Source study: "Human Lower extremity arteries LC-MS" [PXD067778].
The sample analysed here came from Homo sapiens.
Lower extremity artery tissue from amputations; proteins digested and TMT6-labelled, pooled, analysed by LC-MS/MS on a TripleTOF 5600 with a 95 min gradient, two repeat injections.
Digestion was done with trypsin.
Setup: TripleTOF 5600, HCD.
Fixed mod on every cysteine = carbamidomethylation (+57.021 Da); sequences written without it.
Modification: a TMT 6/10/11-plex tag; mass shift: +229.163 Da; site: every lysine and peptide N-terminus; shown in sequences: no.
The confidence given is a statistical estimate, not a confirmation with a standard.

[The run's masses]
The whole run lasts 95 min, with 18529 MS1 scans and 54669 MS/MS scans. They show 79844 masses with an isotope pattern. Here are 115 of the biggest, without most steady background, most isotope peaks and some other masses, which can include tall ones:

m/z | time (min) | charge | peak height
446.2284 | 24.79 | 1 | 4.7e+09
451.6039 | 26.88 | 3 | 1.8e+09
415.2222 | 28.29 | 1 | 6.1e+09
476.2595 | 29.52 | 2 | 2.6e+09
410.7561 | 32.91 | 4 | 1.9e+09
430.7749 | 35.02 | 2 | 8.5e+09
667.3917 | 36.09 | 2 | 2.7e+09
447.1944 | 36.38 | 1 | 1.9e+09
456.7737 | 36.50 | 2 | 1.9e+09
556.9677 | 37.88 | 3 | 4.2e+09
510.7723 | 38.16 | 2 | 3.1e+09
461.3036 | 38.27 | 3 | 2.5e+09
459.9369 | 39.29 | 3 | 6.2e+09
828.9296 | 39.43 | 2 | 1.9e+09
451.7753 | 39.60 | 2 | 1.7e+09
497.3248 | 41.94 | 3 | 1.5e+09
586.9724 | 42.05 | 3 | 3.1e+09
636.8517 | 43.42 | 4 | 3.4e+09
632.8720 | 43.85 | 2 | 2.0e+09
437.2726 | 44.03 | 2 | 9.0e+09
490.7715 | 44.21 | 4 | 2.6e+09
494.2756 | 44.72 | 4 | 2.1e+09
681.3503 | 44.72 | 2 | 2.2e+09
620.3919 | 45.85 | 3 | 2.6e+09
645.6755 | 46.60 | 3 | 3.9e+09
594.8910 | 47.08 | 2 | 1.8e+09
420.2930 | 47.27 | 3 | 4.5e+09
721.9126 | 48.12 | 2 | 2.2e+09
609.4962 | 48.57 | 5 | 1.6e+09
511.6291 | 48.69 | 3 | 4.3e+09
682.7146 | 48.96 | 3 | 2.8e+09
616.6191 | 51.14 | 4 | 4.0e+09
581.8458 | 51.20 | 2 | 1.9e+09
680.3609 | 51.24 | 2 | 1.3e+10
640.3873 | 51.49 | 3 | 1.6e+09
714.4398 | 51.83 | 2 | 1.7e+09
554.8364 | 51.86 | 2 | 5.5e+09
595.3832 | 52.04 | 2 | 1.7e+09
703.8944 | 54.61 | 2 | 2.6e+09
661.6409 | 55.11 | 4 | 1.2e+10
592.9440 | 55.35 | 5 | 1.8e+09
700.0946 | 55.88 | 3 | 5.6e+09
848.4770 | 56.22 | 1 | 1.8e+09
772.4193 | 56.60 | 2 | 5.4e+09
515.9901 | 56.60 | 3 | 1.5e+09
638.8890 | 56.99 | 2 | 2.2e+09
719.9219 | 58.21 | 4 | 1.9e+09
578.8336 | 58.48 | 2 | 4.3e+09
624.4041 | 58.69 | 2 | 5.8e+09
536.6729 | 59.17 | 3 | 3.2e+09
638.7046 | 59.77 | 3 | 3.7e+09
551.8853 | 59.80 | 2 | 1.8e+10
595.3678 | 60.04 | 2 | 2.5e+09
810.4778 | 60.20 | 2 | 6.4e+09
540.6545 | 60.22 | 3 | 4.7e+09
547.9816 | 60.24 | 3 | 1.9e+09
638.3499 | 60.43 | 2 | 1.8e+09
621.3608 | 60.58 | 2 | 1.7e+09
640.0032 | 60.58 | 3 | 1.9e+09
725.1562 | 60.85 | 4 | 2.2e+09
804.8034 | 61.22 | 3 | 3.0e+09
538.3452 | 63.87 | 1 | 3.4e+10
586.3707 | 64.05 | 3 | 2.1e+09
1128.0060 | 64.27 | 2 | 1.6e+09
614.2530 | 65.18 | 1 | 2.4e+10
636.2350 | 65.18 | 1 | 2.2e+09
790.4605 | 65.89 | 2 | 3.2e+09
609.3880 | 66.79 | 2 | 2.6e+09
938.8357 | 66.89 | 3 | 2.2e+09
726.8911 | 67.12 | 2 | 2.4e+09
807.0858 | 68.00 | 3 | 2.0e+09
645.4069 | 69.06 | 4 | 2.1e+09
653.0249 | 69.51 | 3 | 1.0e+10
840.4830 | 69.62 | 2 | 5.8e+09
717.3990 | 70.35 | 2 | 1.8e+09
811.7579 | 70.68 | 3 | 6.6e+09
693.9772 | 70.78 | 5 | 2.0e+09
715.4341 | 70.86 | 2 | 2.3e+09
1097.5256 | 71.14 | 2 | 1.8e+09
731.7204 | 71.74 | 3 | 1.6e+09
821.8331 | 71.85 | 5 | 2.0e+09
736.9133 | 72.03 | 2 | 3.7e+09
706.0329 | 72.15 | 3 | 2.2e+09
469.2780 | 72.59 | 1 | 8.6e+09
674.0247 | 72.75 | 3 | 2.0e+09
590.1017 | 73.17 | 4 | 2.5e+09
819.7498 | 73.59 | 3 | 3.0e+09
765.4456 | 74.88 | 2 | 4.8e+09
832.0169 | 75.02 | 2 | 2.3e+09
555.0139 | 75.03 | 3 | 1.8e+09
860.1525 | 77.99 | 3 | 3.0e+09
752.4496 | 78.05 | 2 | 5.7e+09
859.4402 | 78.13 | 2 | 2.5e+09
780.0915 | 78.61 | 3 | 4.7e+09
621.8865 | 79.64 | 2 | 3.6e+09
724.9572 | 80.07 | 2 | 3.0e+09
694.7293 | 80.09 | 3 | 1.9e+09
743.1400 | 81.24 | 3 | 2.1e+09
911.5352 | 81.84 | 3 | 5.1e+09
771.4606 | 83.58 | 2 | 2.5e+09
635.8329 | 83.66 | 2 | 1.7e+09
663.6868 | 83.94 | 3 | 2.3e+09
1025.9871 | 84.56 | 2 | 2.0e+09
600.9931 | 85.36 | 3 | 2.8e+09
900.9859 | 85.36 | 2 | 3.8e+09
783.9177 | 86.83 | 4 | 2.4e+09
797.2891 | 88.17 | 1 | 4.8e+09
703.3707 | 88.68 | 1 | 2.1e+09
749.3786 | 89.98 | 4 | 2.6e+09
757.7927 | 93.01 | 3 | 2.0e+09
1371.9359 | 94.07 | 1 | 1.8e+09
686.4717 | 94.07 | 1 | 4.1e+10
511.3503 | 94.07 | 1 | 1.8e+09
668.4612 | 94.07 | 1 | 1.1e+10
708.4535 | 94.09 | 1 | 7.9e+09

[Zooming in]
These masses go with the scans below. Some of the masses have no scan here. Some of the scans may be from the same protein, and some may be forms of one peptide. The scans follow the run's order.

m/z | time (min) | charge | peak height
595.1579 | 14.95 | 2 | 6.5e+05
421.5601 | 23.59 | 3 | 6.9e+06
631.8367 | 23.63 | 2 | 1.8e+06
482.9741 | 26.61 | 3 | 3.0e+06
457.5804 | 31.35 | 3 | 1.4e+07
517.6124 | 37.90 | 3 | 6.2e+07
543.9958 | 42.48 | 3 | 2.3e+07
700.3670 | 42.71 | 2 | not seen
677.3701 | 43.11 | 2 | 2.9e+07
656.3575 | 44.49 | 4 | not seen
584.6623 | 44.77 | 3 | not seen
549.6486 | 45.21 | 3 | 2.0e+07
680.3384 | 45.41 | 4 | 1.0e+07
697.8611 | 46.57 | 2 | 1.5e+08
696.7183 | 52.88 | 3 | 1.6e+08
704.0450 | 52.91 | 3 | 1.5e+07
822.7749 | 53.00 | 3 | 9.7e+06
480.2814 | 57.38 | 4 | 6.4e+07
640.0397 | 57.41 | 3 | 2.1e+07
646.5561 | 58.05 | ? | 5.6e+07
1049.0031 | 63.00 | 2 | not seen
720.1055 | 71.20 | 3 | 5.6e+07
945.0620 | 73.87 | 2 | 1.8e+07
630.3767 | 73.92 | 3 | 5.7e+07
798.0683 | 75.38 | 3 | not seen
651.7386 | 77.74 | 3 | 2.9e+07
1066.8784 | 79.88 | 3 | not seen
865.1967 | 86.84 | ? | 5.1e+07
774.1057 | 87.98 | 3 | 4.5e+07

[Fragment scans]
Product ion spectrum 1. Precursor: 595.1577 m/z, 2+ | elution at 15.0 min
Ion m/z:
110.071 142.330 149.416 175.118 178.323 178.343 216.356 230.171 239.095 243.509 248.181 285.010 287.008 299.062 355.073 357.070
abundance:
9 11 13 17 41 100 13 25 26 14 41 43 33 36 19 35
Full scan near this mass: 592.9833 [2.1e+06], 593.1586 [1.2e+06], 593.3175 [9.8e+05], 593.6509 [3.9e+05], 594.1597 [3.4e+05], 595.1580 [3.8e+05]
Interpreted peaks: none made
Top hit: none found

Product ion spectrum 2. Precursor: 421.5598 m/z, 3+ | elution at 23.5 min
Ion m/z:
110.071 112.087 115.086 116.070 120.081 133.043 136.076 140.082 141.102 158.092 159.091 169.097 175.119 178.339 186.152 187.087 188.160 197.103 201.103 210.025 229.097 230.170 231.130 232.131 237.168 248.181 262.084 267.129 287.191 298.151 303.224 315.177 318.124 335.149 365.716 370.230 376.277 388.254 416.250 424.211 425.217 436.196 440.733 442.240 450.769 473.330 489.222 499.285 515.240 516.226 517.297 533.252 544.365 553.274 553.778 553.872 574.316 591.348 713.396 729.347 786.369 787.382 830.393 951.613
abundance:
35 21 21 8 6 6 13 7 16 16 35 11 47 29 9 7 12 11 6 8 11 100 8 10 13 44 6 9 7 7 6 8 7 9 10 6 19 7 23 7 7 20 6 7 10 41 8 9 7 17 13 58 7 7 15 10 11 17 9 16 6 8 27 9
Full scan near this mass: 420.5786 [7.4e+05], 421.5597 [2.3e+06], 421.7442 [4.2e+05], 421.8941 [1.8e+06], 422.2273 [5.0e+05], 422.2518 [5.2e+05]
Interpreted peaks: 112.087: imm(R-NH3), 133.043: imm(C(cam)), 158.092: y1-NH3, 159.091: imm(W), 175.119: y1, 230.170: whole tag, 267.129: y4²⁺, 315.177: internal-TGR, 318.124: y2-NH3, 335.149: y2, 365.716: b4²⁺, 388.254: a1, 416.250: b1, 424.211: y7²⁺, 436.196: y3, 499.285: b2-H2O, 515.240: y4-H2O, 516.226: y4-NH3, 517.297: b2, 533.252: y4, 574.316: b3, 713.396: b4-NH3, 729.347: y6-NH3, 830.393: y7-NH3
Top hit: WTGRPTCR - 0.99
Protein: Complement factor H (CFH, P08603)

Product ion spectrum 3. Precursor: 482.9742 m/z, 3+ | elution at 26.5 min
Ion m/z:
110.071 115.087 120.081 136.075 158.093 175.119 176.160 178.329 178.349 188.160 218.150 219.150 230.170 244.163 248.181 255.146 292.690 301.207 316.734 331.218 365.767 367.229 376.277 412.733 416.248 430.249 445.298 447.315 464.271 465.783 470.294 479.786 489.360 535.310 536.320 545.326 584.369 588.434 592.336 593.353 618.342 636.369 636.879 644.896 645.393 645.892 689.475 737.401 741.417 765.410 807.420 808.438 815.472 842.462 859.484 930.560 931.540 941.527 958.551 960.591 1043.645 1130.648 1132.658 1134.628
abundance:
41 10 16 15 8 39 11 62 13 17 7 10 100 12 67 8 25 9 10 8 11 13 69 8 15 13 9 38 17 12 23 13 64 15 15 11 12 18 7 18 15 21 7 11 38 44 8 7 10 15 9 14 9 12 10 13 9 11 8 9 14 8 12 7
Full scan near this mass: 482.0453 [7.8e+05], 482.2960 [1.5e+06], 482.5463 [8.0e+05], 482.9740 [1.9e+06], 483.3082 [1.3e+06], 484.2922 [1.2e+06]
Interpreted peaks: 230.170: whole tag, 244.163: b2²⁺, 292.690: b3²⁺, 331.218: b1, 376.277: y1, 430.249: b6²⁺, 470.294: b2-NH3, 479.786: b7²⁺, 489.360: y2, 536.320: b8²⁺, 584.369: b3, 588.434: y3, 689.475: y4, 741.417: b5-NH3, 842.462: b6-NH3, 859.484: b6, 930.560: a7, 941.527: b7-NH3, 958.551: b7, 960.591: y7
Top hit: TRPSSTVIK - 0.99
Protein: Heterochromatin protein 1-binding protein 3 (HP1BP3, Q5SSJ5)

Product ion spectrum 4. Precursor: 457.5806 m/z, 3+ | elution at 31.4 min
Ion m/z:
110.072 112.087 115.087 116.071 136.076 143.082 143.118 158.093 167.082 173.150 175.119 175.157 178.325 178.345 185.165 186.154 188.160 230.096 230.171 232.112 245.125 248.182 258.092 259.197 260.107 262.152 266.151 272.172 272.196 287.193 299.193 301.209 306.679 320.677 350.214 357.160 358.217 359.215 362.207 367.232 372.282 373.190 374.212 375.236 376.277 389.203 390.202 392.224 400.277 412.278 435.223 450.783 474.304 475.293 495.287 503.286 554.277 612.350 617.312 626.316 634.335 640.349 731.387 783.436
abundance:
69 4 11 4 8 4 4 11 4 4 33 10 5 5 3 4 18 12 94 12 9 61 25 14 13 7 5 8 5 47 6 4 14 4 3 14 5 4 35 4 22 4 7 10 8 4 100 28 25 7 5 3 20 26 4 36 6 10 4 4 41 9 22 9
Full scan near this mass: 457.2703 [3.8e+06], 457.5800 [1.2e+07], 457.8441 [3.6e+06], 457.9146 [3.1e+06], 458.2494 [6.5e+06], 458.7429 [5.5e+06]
Interpreted peaks: 110.072: imm(H), 112.087: imm(R-NH3), 158.093: y1-NH3, 175.119: y1, 230.096: internal-PC-CO, 230.171: whole tag, 232.112: internal-CV-CO, 245.125: y2-NH3, 258.092: internal-PC, 260.107: internal-CV, 262.152: y2, 320.677: b3²⁺, 357.160: internal-PCV, 362.207: a1, 373.190: internal-CVI, 375.236: y3, 390.202: b1, 474.304: y4, 475.293: a2, 503.286: b2, 612.350: a3, 617.312: y5-NH3, 634.335: y5, 640.349: b3, 731.387: y6
Top hit: CLHPCVISR - 0.99
Protein: Complement factor H (CFH, P08603) (or a close relative)

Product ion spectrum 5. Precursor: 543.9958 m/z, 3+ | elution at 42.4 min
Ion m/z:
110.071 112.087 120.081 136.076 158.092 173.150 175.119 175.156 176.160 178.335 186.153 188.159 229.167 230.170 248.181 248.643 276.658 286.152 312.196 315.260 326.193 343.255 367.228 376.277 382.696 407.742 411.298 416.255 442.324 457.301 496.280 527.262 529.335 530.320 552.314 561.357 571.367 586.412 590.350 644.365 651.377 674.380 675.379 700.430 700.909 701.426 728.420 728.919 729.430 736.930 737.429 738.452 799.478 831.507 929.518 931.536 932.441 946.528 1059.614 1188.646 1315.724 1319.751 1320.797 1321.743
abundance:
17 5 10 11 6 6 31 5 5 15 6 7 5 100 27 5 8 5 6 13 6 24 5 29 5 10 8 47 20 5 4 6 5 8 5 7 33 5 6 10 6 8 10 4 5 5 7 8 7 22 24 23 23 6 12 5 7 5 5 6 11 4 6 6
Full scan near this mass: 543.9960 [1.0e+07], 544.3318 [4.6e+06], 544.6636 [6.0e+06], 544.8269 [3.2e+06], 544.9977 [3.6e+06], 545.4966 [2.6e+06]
Interpreted peaks: 112.087: imm(R-NH3), 158.092: y1-NH3, 175.119: y1, 230.170: whole tag, 286.152: y2-NH3, 315.260: a1, 343.255: b1, 407.742: y5-NH3²⁺, 416.255: y5²⁺, 442.324: b2, 571.367: b3, 644.365: y9²⁺, 700.430: y4-NH3, 799.478: b5, 831.507: y5, 946.528: y6, 1059.614: y7, 1188.646: y8
Top hit: LVEIDNGKQR - 0.99
Protein: Prelamin-A/C (LMNA, P02545)

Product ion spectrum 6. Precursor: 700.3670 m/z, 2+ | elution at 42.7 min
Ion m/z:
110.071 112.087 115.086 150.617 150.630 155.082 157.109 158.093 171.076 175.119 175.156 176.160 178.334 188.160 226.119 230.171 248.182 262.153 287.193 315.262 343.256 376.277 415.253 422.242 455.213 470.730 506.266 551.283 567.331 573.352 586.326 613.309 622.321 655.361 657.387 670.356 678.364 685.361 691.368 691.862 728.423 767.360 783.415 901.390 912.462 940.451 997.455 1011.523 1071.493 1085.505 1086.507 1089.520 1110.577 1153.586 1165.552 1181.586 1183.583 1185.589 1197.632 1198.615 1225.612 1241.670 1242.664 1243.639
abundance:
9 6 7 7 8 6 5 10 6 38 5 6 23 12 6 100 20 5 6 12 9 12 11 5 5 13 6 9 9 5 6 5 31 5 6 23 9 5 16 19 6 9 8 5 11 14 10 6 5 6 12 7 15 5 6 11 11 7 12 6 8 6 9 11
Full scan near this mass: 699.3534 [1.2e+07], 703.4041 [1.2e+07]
Interpreted peaks: 112.087: imm(R-NH3), 157.109: y1-H2O, 158.093: y1-NH3, 175.119: y1, 230.171: whole tag, 262.153: y2, 315.262: a1, 343.256: b1, 567.331: a3, 691.368: prec-H2O²⁺, 691.862: prec-NH3²⁺, 940.451: b6, 1225.612: b9
Top hit: ITESEEVVSR with a sodium ion in place of a proton (+21.982 Da) (unlocalised) - 0.40
Protein: Prelamin-A/C (LMNA, P02545), if the peptide is right

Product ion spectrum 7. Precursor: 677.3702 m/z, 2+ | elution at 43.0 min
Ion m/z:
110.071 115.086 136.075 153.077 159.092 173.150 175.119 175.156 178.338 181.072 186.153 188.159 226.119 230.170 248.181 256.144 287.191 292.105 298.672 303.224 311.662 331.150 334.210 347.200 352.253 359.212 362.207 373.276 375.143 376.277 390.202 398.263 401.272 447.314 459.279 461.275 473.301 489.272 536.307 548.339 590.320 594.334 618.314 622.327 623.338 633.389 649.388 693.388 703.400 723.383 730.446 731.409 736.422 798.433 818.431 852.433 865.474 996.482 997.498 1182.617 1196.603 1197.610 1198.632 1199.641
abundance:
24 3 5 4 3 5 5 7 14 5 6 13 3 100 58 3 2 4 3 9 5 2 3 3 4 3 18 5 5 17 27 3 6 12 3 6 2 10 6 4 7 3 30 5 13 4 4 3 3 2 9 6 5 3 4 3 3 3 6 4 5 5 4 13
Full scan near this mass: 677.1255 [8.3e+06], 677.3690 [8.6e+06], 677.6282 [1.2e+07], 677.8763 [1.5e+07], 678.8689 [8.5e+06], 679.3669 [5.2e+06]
Interpreted peaks: 230.170: whole tag, 362.207: a1, 376.277: y1, 390.202: b1, 461.275: a2, 489.272: b2, 536.307: y2, 590.320: a3, 618.314: b3, 623.338: y3, 703.400: a4, 731.409: b4, 736.422: y4, 818.431: b5, 865.474: y5
Top hit: CVEISCK - 0.99
Protein: Complement factor H (CFH, P08603)

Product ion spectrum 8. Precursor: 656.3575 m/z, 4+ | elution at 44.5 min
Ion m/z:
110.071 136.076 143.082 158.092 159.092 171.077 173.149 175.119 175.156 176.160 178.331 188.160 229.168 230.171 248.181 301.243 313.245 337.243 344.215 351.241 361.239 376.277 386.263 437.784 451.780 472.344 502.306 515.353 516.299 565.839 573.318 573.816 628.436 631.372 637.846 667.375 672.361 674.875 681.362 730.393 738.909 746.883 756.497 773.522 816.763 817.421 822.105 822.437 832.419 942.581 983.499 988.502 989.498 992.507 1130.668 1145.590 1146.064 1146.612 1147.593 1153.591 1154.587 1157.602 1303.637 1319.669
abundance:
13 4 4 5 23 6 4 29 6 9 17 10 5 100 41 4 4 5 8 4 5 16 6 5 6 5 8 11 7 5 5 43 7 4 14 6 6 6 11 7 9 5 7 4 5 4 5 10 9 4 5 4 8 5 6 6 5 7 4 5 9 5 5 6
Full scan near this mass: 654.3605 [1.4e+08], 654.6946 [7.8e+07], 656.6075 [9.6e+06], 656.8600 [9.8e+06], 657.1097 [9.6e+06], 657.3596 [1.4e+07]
Interpreted peaks: 158.092: y1-NH3, 159.092: imm(W), 175.119: y1, 230.171: whole tag, 344.215: b1, 351.241: b2²⁺, 451.780: b4²⁺, 515.353: y2-NH3, 516.299: b5²⁺, 565.839: y7²⁺, 573.816: b6²⁺, 628.436: y3-NH3, 637.846: b7²⁺, 672.361: b8-H2O²⁺, 674.875: y9²⁺, 681.362: b8²⁺, 730.393: y10-NH3²⁺, 738.909: y10²⁺, 746.883: b9²⁺, 756.497: y4-NH3, 773.522: y4, 816.763: b15³⁺, 832.419: b11²⁺, 942.581: y5-NH3, 1130.668: y7, 1146.612: b6
Top hit: NKSNEDQSMGNWQIKR - 0.99
Protein: Prelamin-A/C (LMNA, P02545)

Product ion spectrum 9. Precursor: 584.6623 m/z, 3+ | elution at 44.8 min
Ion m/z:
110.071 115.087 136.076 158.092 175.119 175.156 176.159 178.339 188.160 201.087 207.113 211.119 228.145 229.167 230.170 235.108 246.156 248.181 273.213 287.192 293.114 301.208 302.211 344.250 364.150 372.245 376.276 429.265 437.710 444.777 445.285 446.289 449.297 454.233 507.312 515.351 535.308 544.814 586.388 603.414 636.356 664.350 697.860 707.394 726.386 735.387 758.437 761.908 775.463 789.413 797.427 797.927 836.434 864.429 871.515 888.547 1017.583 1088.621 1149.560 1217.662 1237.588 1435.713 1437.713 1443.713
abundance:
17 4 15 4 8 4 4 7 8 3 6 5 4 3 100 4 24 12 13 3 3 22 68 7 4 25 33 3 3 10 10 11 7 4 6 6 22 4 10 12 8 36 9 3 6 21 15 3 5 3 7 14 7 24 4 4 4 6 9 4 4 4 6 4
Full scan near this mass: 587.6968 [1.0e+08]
Interpreted peaks: 136.076: imm(Y), 201.087: internal-EA, 207.113: internal-AY-CO, 228.145: internal-AR, 230.170: whole tag, 235.108: internal-AY, 273.213: a1, 293.114: internal-YE, 301.208: b1, 302.211: y3²⁺, 344.250: a2, 364.150: internal-AYE, 372.245: b2, 376.276: y1, 444.777: y6²⁺, 507.312: a3, 515.351: y2-NH3, 535.308: b3, 544.814: y8²⁺, 586.388: y3-NH3, 603.414: y3, 636.356: a4, 664.350: b4, 707.394: a5, 726.386: y11²⁺, 735.387: b5, 758.437: y5-NH3, 775.463: y5, 836.434: a6, 864.429: b6, 871.515: y6-NH3, 888.547: y6, 1017.583: y7, 1088.621: y8, 1149.560: b9, 1217.662: y9
Top hit: AAYEAELGDARK - 0.99
Protein: Prelamin-A/C (LMNA, P02545)

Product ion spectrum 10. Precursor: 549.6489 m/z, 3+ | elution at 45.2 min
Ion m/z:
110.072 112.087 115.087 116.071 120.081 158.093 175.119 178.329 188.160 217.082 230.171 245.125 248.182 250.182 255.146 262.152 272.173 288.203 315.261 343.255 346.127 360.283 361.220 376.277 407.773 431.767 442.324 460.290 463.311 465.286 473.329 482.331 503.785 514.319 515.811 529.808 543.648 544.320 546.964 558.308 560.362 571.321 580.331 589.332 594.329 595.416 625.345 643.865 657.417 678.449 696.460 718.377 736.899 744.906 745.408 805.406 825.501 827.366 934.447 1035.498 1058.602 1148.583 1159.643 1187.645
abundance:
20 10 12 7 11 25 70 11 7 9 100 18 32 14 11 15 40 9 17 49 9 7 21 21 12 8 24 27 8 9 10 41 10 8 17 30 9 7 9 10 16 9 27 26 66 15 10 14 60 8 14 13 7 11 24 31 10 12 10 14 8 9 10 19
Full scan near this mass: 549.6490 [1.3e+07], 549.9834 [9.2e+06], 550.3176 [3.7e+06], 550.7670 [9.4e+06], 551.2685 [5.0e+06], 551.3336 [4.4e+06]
Interpreted peaks: 112.087: imm(R-NH3), 158.093: y1-NH3, 175.119: y1, 217.082: internal-ES, 230.171: whole tag, 245.125: y2-NH3, 250.182: b2²⁺, 262.152: y2, 315.261: a1, 343.255: b1, 346.127: internal-ESE, 361.220: y3, 460.290: y4, 465.286: b6²⁺, 482.331: b2-NH3, 529.808: b7²⁺, 543.648: prec-H2O³⁺, 571.321: y5-H2O, 589.332: y5, 594.329: b8²⁺, 595.416: b3-NH3, 643.865: b9²⁺, 696.460: b4-NH3, 718.377: y6, 805.406: y7, 825.501: b5-NH3, 934.447: y8, 1035.498: y9, 1058.602: b7, 1148.583: y10, 1187.645: b8
Top hit: LRITESEEVVSR - 0.99
Protein: Prelamin-A/C (LMNA, P02545)

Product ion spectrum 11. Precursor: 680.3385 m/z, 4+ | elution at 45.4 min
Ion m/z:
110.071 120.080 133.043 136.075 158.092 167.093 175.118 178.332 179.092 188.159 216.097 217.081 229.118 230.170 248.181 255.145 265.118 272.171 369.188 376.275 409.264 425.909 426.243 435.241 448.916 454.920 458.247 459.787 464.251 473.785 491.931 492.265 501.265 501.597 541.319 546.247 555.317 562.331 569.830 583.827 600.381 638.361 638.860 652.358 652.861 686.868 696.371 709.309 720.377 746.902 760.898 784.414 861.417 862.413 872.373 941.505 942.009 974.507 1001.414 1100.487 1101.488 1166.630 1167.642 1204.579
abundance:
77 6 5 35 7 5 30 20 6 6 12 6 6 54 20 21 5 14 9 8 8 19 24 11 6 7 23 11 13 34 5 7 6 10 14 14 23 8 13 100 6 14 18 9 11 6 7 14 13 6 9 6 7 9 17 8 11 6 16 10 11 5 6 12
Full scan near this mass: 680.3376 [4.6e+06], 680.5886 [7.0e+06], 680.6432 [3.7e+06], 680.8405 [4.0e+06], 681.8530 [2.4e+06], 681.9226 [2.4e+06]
Interpreted peaks: 110.071: imm(H), 133.043: imm(C(cam)), 136.075: imm(Y), 158.092: y1-NH3, 175.118: y1, 217.081: internal-SE, 229.118: internal-EV, 230.170: whole tag, 255.145: y2-NH3, 272.171: y2, 369.188: y3-NH3, 409.264: b3²⁺, 435.241: b7³⁺, 464.251: b8³⁺, 473.785: b4²⁺, 546.247: y4, 555.317: b5²⁺, 583.827: b6²⁺, 652.358: b7²⁺, 652.861: b7²⁺+i, 686.868: b8-H2O²⁺, 709.309: y5, 872.373: y6, 1001.414: y7, 1100.487: y8, 1101.488: y8+i
Top hit: TKEEYGHSEVVEYYCNPR - 0.99
Protein: Complement factor H (CFH, P08603)

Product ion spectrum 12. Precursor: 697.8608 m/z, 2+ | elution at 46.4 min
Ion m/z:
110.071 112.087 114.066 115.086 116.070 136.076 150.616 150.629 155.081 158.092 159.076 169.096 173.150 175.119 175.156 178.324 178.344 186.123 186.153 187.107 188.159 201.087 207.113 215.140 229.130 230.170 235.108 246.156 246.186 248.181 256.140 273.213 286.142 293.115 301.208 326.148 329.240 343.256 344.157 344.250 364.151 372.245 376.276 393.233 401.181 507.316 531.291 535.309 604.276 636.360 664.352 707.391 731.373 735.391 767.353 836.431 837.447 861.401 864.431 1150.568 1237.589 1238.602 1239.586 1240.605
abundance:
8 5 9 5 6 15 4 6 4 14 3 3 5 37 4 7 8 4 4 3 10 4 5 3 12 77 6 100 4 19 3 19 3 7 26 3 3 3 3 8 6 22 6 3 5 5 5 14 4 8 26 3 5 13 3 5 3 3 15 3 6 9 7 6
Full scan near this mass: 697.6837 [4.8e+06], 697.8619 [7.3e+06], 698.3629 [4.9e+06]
Compared with scan 9, this peptide measures about 357.26 Da lighter. Shared peaks include that scan's b1, b2, b3, b4, b5 and b6. Moved by the same mass: scan 9's y3 to 246.156 (y2 here), y6 to 531.291 (y5 here), y8 to 731.373 (y7 here).
Interpreted peaks: 112.087: imm(R-NH3), 136.076: imm(Y), 158.092: y1-NH3, 175.119: y1, 201.087: internal-EA, 207.113: internal-AY-CO, 229.130: y2-NH3, 230.170: whole tag, 235.108: internal-AY, 246.156: y2, 273.213: a1, 286.142: internal-LGD, 293.115: internal-YE, 301.208: b1, 344.157: y3-NH3, 344.250: a2, 364.151: internal-AYE, 372.245: b2, 401.181: y4-NH3, 507.316: a3, 531.291: y5, 535.309: b3, 636.360: a4, 664.352: b4, 707.391: a5, 731.373: y7, 735.391: b5, 836.431: a6, 864.431: b6
Top hit: AAYEAELGDAR - 0.99
Protein: Prelamin-A/C (LMNA, P02545)

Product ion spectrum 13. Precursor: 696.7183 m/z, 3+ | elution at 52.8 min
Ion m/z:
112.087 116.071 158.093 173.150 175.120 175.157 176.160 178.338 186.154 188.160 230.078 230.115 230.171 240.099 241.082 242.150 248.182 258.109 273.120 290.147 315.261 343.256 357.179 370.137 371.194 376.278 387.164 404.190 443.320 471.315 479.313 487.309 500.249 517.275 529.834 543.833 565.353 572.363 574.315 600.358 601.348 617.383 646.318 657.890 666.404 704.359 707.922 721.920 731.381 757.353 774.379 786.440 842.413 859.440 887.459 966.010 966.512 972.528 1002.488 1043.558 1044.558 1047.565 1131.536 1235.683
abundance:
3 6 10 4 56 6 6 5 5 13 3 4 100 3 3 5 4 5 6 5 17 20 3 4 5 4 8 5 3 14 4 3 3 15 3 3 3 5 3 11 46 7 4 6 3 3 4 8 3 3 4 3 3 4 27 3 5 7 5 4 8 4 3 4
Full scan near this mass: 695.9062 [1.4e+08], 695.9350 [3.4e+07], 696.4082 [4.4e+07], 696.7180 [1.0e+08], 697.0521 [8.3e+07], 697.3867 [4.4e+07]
Interpreted peaks: 112.087: imm(R-NH3), 158.093: y1-NH3, 175.120: y1, 230.078: internal-ND, 230.115: internal-QE-CO, 230.171: whole tag, 240.099: internal-QE-H2O, 242.150: internal-LQ, 258.109: internal-QE, 273.120: y2-NH3, 290.147: y2, 315.261: a1, 343.256: b1, 357.179: internal-DLQ, 371.194: internal-LQE, 387.164: y3-NH3, 404.190: y3, 443.320: a2, 471.315: b2, 479.313: b4²⁺, 487.309: internal-EK, 500.249: y4-NH3, 517.275: y4, 543.833: b5²⁺, 572.363: a3, 600.358: b3, 601.348: b6²⁺, 646.318: y5, 657.890: b7²⁺, 721.920: b8²⁺, 731.381: internal-EKED, 757.353: y6-NH3, 774.379: y6, 786.440: b9²⁺, 887.459: y7, 1002.488: y8, 1131.536: y9
Top hit: LQEKEDLQELNDR - 0.99
Protein: Prelamin-A/C (LMNA, P02545)

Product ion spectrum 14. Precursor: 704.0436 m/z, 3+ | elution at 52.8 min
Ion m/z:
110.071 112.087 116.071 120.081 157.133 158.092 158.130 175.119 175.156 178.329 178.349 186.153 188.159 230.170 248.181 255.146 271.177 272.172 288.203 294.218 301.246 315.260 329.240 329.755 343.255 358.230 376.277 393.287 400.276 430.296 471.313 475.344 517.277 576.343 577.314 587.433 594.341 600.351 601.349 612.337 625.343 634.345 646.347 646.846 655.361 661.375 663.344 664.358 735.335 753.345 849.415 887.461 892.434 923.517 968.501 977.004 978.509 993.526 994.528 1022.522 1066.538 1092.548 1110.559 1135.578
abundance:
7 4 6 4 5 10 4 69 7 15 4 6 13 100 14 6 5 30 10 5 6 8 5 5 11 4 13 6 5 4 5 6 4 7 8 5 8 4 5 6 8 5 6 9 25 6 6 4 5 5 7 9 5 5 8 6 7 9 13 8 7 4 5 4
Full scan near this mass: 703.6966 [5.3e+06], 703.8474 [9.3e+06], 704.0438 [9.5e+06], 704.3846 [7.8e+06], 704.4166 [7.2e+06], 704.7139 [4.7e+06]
Compared with scan 13, this peptide measures about 21.98 Da heavier. Recurring here: that scan's b1, b2, b3, y1, y4 and y7. Shifted by that mass, divided by the ion's charge: scan 13's b6²⁺ to 612.337.
Interpreted peaks: 112.087: imm(R-NH3), 158.092: y1-NH3, 175.119: y1, 230.170: whole tag, 315.260: a1, 343.255: b1, 471.313: b2, 517.277: y4, 600.351: b3, 612.337: b6²⁺, 887.461: y7, 968.501: b12²⁺
Top hit: LQEKEDLQELNDR, carrying a sodium ion in place of a proton (+21.982 Da) at an undetermined site - 0.90
Protein: Prelamin-A/C (LMNA, P02545)

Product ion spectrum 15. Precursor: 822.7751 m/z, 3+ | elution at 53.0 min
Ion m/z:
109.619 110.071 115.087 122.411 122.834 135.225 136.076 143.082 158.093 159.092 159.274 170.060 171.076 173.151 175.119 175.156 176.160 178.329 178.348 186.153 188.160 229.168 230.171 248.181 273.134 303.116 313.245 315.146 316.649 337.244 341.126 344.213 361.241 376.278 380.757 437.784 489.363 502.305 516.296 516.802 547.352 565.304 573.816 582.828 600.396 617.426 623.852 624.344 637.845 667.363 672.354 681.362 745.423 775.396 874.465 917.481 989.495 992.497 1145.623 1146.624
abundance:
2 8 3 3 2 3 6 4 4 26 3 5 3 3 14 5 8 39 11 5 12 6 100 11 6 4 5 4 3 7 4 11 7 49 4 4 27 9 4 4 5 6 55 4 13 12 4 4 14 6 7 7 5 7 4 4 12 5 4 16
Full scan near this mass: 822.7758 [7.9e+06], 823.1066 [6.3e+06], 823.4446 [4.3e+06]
Relative to scan 8, this peptide measures about 156.10 Da lighter. Recurring here: that scan's b1, b5²⁺, b6, b6²⁺, b7²⁺ and b8²⁺. Shifted by that mass: that scan's y4 to 617.426 (y3 here).
Interpreted peaks: 159.092: imm(W), 230.171: whole tag, 303.116: internal-MGN, 315.146: internal-WQ, 344.213: b1, 376.278: y1, 489.363: y2, 516.296: b5²⁺, 516.802: b5²⁺+i, 565.304: b6-NH3²⁺, 573.816: b6²⁺, 600.396: y3-NH3, 617.426: y3, 637.845: b7²⁺, 672.354: b8-H2O²⁺, 681.362: b8²⁺, 775.396: b10²⁺, 989.495: b13²⁺, 1146.624: b6
Top hit: NKSNEDQSMGNWQIK - 0.99
Protein: Prelamin-A/C (LMNA, P02545)

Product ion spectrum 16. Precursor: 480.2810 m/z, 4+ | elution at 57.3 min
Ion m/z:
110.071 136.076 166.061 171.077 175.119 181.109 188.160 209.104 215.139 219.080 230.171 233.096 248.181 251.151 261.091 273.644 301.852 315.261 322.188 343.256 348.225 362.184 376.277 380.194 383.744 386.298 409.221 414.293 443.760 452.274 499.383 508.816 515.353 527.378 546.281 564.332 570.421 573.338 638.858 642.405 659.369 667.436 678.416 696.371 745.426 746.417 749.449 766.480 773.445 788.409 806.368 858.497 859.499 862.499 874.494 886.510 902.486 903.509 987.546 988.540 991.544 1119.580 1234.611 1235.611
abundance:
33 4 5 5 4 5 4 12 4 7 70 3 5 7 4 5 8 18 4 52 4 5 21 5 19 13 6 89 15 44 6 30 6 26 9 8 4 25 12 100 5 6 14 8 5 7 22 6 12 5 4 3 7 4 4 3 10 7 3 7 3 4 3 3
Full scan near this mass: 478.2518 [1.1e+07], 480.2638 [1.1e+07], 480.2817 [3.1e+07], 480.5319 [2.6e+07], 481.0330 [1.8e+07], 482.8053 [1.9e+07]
Interpreted peaks: 110.071: imm(H), 136.076: imm(Y), 181.109: internal-HA-CO, 209.104: internal-HA, 230.171: whole tag, 233.096: internal-ME-CO, 251.151: internal-IH, 261.091: internal-ME, 301.852: y5³⁺, 315.261: a1, 322.188: internal-IHA, 343.256: b1, 348.225: y3²⁺, 362.184: internal-EIH-H2O, 376.277: y1, 380.194: internal-EIH, 383.744: y4²⁺, 386.298: a2, 414.293: b2, 443.760: y5-NH3²⁺, 452.274: y5²⁺, 499.383: a3, 508.816: y6²⁺, 515.353: y2-NH3, 527.378: b3, 564.332: y7-H2O²⁺, 573.338: y7²⁺, 638.858: y8²⁺, 642.405: b4, 678.416: y3-NH3, 696.371: y9²⁺, 749.449: y4-NH3, 766.480: y4, 773.445: b5, 874.494: a6, 886.510: y5-NH3, 902.486: b6
Top hit: LALDMEIHAYRK - 0.99
Protein: Prelamin-A/C (LMNA, P02545)

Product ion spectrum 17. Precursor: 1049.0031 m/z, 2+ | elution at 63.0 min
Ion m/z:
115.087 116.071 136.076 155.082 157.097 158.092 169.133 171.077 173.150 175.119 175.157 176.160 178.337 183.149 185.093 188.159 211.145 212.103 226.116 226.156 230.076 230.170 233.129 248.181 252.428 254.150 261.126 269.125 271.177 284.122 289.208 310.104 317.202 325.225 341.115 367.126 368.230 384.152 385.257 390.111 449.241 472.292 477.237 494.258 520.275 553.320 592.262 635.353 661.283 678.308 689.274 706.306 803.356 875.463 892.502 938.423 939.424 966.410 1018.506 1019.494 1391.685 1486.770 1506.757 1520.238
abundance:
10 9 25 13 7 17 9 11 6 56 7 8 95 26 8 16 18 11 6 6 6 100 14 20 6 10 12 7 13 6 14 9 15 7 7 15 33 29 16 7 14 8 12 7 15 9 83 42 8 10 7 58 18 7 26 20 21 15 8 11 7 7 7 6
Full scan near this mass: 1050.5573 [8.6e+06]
Interpreted peaks: 136.076: imm(Y), 157.097: internal-SP-CO, 158.092: y1-NH3, 175.119: y1, 183.149: internal-IP-CO, 185.093: internal-SP, 211.145: internal-IP, 212.103: internal-NP, 230.076: internal-DN, 230.170: whole tag, 233.129: internal-PY-CO, 261.126: internal-PY, 269.125: internal-PNG, 271.177: y2-NH3, 289.208: a1, 317.202: b1, 368.230: y3-NH3, 384.152: internal-PNGD, 385.257: y3, 390.111: internal-CDN, 449.241: a2, 472.292: y4, 477.237: b2, 592.262: b3, 635.353: y5, 678.308: a4, 689.274: b4-NH3, 706.306: b4, 803.356: b5, 938.423: a6, 939.424: a6+i, 966.410: b6, 1018.506: y9, 1391.685: y12
Top hit: SCDNPYIPNGDYSPLR - 0.99
Protein: Complement factor H (CFH, P08603)

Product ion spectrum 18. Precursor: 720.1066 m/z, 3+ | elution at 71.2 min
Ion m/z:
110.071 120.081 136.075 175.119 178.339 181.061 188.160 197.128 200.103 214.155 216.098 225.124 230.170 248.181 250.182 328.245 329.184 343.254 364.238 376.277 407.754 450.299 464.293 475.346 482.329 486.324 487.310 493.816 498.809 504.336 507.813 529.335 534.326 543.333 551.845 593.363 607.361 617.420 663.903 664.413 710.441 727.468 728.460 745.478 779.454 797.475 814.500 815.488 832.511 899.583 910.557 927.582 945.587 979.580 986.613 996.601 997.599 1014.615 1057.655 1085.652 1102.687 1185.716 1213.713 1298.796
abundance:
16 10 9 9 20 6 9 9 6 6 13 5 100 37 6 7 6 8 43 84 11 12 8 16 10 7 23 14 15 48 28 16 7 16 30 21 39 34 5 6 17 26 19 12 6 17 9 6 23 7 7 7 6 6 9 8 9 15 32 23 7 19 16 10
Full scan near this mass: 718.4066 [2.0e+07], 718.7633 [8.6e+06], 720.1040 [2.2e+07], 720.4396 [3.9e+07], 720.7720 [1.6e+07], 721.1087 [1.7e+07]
Interpreted peaks: 200.103: internal-AQ, 216.098: internal-SQ, 230.170: whole tag, 250.182: b2²⁺, 329.184: internal-QLS, 343.254: b1, 364.238: b4²⁺, 376.277: y1, 407.754: b5²⁺, 464.293: b6²⁺, 482.329: b2-NH3, 486.324: y2-H2O, 487.310: y2-NH3, 498.809: b7-H2O²⁺, 504.336: y2, 507.813: b7²⁺, 534.326: b8-H2O²⁺, 543.333: b8²⁺, 607.361: b9²⁺, 617.420: y3, 663.903: b10²⁺, 710.441: b4-NH3, 727.468: b4, 745.478: y4, 797.475: b5-NH3, 814.500: b5, 815.488: y5-NH3, 832.511: y5, 910.557: b6-NH3, 927.582: b6, 945.587: y6, 996.601: b7-H2O, 997.599: b7-NH3, 1014.615: b7, 1057.655: a8, 1085.652: b8, 1185.716: a9, 1213.713: b9
Top hit: IRIDSLSAQLSQLQK - 0.99
Protein: Prelamin-A/C (LMNA, P02545)

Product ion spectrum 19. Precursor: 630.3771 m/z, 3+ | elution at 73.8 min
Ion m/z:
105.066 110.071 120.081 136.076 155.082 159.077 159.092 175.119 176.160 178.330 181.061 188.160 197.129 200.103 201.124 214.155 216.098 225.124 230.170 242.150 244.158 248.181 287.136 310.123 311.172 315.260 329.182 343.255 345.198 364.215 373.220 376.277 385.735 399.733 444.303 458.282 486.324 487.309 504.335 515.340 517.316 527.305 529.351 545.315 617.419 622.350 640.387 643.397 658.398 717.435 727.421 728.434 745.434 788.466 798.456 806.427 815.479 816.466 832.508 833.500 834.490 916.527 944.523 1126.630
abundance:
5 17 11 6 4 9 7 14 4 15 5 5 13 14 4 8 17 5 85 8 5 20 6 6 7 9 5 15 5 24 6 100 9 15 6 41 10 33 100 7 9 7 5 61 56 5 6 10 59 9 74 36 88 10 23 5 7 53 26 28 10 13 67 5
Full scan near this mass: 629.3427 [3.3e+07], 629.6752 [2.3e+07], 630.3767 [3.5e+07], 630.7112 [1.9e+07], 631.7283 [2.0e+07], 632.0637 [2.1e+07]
Compared with scan 18, the neutral mass is about 269.19 Da lighter. Recurring here: that scan's b1, y1, y2, y3 and y5. Moved by the same mass: that scan's b4 to 458.282 (b2 here), b5 to 545.315 (b3 here), b6 to 658.398 (b4 here), b7 to 745.434 (b5 here), b8 to 816.466 (b6 here).
Interpreted peaks: 159.077: internal-SA, 200.103: internal-AQ, 201.124: internal-SL, 214.155: internal-QL-CO, 216.098: internal-SQ, 230.170: whole tag, 242.150: internal-QL, 244.158: y2-NH3²⁺, 287.136: internal-SAQ, 311.172: internal-QLS-H2O, 315.260: a1, 329.182: internal-QLS, 343.255: b1, 376.277: y1, 458.282: b2, 486.324: y2-H2O, 487.309: y2-NH3, 504.335: y2, 517.316: a3, 527.305: b3-H2O, 545.315: b3, 617.419: y3, 640.387: b4-H2O, 658.398: b4, 717.435: a5, 727.421: b5-H2O, 745.434: b5, 798.456: b6-H2O, 815.479: y5-NH3, 816.466: b6, 832.508: y5, 916.527: a7, 944.523: b7, 1126.630: b9-H2O
Top hit: IDSLSAQLSQLQK - 0.99
Protein: Prelamin-A/C (LMNA, P02545)

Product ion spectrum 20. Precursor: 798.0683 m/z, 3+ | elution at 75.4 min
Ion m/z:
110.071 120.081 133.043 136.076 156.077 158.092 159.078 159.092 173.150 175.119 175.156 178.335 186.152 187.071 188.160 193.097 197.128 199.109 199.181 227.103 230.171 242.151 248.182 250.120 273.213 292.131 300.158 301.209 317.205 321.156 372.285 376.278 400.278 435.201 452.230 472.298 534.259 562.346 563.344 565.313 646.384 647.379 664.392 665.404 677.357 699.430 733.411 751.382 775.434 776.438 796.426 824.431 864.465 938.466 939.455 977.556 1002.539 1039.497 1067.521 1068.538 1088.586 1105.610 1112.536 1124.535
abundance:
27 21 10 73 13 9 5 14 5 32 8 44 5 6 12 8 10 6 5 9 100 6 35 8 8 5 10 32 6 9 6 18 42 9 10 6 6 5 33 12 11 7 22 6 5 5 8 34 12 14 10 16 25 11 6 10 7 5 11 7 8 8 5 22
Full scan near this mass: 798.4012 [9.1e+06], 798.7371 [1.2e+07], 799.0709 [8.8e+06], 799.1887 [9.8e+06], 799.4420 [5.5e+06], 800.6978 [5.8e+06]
Interpreted peaks: 133.043: imm(C(cam)), 136.076: imm(Y), 158.092: y1-NH3, 159.078: internal-EG-CO, 175.119: y1, 187.071: internal-EG, 230.171: whole tag, 242.151: internal-QL, 273.213: a1, 292.131: internal-YQ, 300.158: internal-LGE, 301.209: b1, 321.156: y2-NH3, 372.285: a2, 400.278: b2, 435.201: y3-NH3, 452.230: y3, 563.344: b3, 565.313: y4, 646.384: b4-H2O, 664.392: b4, 751.382: y6, 796.426: a5, 824.431: b5, 864.465: y7, 938.466: b6, 977.556: y8, 1067.521: b7, 1088.586: y9-NH3, 1105.610: y9, 1124.535: b8
Top hit: AVYTCNEGYQLLGEINYR - 0.99
Protein: Complement factor H (CFH, P08603)

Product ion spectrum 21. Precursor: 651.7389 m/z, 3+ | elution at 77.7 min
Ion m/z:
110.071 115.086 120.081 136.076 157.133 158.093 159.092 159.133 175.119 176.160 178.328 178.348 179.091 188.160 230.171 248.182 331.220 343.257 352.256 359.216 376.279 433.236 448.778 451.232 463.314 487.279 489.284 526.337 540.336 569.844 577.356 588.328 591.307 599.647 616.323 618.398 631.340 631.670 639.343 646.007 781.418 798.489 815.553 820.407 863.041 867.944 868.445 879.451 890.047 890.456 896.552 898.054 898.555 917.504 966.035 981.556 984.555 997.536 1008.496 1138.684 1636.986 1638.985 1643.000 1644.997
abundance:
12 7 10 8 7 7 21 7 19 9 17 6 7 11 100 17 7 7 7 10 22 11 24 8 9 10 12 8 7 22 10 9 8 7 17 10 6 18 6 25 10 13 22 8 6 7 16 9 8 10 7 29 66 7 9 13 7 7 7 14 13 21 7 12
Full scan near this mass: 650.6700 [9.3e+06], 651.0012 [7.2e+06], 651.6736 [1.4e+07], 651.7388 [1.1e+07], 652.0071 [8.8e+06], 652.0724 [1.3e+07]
Interpreted peaks: 230.171: whole tag, 343.257: b1, 376.279: y1, 463.314: y2, 540.336: b5²⁺, 569.844: y8²⁺, 577.356: y3, 815.553: b3, 1138.684: y8
Top hit: LKDLEALLNSK with a sodium ion in place of a proton (+21.982 Da); the site is not settled - 0.40
Protein: Prelamin-A/C (LMNA, P02545), if the peptide is right

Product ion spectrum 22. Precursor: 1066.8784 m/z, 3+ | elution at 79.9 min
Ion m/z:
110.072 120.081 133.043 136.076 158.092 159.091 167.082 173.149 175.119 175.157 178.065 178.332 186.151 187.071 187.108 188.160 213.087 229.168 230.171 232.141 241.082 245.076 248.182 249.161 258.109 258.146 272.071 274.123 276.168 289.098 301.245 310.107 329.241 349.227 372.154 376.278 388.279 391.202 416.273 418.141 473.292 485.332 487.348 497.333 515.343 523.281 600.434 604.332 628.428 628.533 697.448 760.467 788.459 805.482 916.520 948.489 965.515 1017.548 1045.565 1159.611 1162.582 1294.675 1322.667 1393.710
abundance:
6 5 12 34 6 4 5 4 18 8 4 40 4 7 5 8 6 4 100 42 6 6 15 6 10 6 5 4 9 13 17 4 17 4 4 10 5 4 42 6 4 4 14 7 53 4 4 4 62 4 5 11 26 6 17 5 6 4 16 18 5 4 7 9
Interpreted peaks: 133.043: imm(C(cam)), 136.076: imm(Y), 158.092: y1-NH3, 175.119: y1, 187.071: internal-EG, 187.108: internal-SV, 230.171: whole tag, 232.141: y2, 258.109: internal-QE, 274.123: internal-LC, 289.098: internal-CQ, 301.245: a1, 329.241: b1, 372.154: internal-QEN, 388.279: a2, 391.202: internal-NYL, 416.273: b2, 418.141: internal-CQE, 473.292: internal-KD, 487.348: a3, 497.333: b3-H2O, 515.343: b3, 600.434: a4, 604.332: y8²⁺, 628.428: b4, 760.467: a5, 788.459: b5, 916.520: b6, 948.489: y6-NH3, 965.515: y6, 1045.565: b7, 1159.611: b8, 1294.675: a9, 1322.667: b9, 1393.710: y10
Top hit: VSVLCQENYLIQEGEEITCKDGR - 0.99
Protein: Complement factor H (CFH, P08603)

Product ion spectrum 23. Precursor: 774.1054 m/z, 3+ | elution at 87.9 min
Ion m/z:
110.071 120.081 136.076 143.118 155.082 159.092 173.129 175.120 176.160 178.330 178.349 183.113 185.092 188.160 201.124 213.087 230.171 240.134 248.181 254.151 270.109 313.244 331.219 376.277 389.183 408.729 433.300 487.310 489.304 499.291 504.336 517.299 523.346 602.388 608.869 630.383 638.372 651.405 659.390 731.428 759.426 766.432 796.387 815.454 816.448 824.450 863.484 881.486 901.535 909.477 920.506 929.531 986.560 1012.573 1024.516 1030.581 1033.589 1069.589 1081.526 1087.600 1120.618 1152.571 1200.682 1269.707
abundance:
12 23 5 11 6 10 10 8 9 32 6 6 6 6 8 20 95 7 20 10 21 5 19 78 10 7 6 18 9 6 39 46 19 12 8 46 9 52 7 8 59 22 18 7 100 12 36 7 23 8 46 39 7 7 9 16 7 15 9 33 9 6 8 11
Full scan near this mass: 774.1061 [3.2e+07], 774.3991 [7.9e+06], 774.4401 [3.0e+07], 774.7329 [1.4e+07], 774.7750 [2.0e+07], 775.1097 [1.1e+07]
Interpreted peaks: 120.081: imm(F), 155.082: internal-GP, 159.092: imm(W), 173.129: internal-LS-CO, 183.113: internal-LS-H2O, 185.092: internal-PD-CO, 201.124: internal-LS, 213.087: internal-PD, 230.171: whole tag, 270.109: internal-GPD, 331.219: b1, 376.277: y1, 487.310: y2-NH3, 489.304: a2, 499.291: b2-H2O, 504.336: y2, 517.299: b2, 602.388: a3, 630.383: b3, 651.405: y3, 731.428: a4, 759.426: b4, 766.432: y4, 816.448: b5, 863.484: y5, 901.535: a6, 920.506: y6, 929.531: b6, 1012.573: b7-H2O, 1030.581: b7, 1033.589: y7, 1069.589: b8-H2O, 1087.600: b8, 1120.618: y8, 1200.682: b9, 1269.707: b10-H2O
Top hit: TWIEGLTGLSIGPDFQK - 0.99
Protein: Calponin-2 (CNN2, Q99439)

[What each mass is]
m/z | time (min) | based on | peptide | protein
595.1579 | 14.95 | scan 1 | unassigned | -
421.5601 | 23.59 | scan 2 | WTGRPTCR | CFH
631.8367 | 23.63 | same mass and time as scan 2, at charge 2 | WTGRPTCR | CFH
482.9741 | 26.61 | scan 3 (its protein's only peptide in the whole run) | TRPSSTVIK | HP1BP3 (rests on one peptide)
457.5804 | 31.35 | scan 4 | CLHPCVISR | CFH (or a close relative)
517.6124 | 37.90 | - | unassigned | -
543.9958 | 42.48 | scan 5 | LVEIDNGKQR | LMNA
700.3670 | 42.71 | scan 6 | ITESEEVVSR, carrying a sodium ion in place of a proton (+21.982 Da) at an undetermined site (only a guess) | LMNA, if the peptide is right
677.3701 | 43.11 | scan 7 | CVEISCK | CFH
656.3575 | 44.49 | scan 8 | NKSNEDQSMGNWQIKR | LMNA
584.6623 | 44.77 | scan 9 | AAYEAELGDARK | LMNA
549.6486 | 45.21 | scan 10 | LRITESEEVVSR | LMNA
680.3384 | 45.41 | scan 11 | TKEEYGHSEVVEYYCNPR | CFH
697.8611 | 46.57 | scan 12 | AAYEAELGDAR | LMNA
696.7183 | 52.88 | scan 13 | LQEKEDLQELNDR | LMNA
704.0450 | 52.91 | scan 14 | LQEKEDLQELNDR and a sodium ion in place of a proton (+21.982 Da), position not fixed by the fragments | LMNA
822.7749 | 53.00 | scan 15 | NKSNEDQSMGNWQIK | LMNA
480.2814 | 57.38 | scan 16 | LALDMEIHAYRK | LMNA
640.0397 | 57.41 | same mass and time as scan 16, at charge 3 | LALDMEIHAYRK | LMNA
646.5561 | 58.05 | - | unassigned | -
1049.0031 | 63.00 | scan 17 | SCDNPYIPNGDYSPLR | CFH
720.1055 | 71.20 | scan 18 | IRIDSLSAQLSQLQK | LMNA
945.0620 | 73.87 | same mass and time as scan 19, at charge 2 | IDSLSAQLSQLQK | LMNA
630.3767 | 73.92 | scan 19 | IDSLSAQLSQLQK | LMNA
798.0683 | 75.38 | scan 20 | AVYTCNEGYQLLGEINYR | CFH
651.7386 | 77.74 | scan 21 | LKDLEALLNSK, carrying a sodium ion in place of a proton (+21.982 Da) at an undetermined site (only a guess) | LMNA, if the peptide is right
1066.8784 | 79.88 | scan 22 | VSVLCQENYLIQEGEEITCKDGR | CFH
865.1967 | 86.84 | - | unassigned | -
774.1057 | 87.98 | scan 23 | TWIEGLTGLSIGPDFQK | CNN2

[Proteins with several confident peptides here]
- Scans 2, 4, 7, 11, 17, 20 and 22: 7 peptides of Complement factor H (CFH, P08603). These scans cover residues 110-127, 205-211, 266-281, 645-662, 835-857, 1037-1044 and 1163-1171 of its 1231 residues. 1 of the peptides could also come from a close relative.
- Scans 5, 8, 9, 10, 12, 13, 14, 15, 16, 18 and 19: 10 peptides of Prelamin-A/C (LMNA, P02545). These scans cover residues 29-41, 61-72, 79-90, 226-235, 297-311, 367-378 and 456-471 of its 664 residues. Scans 6 and 21 may belong here too.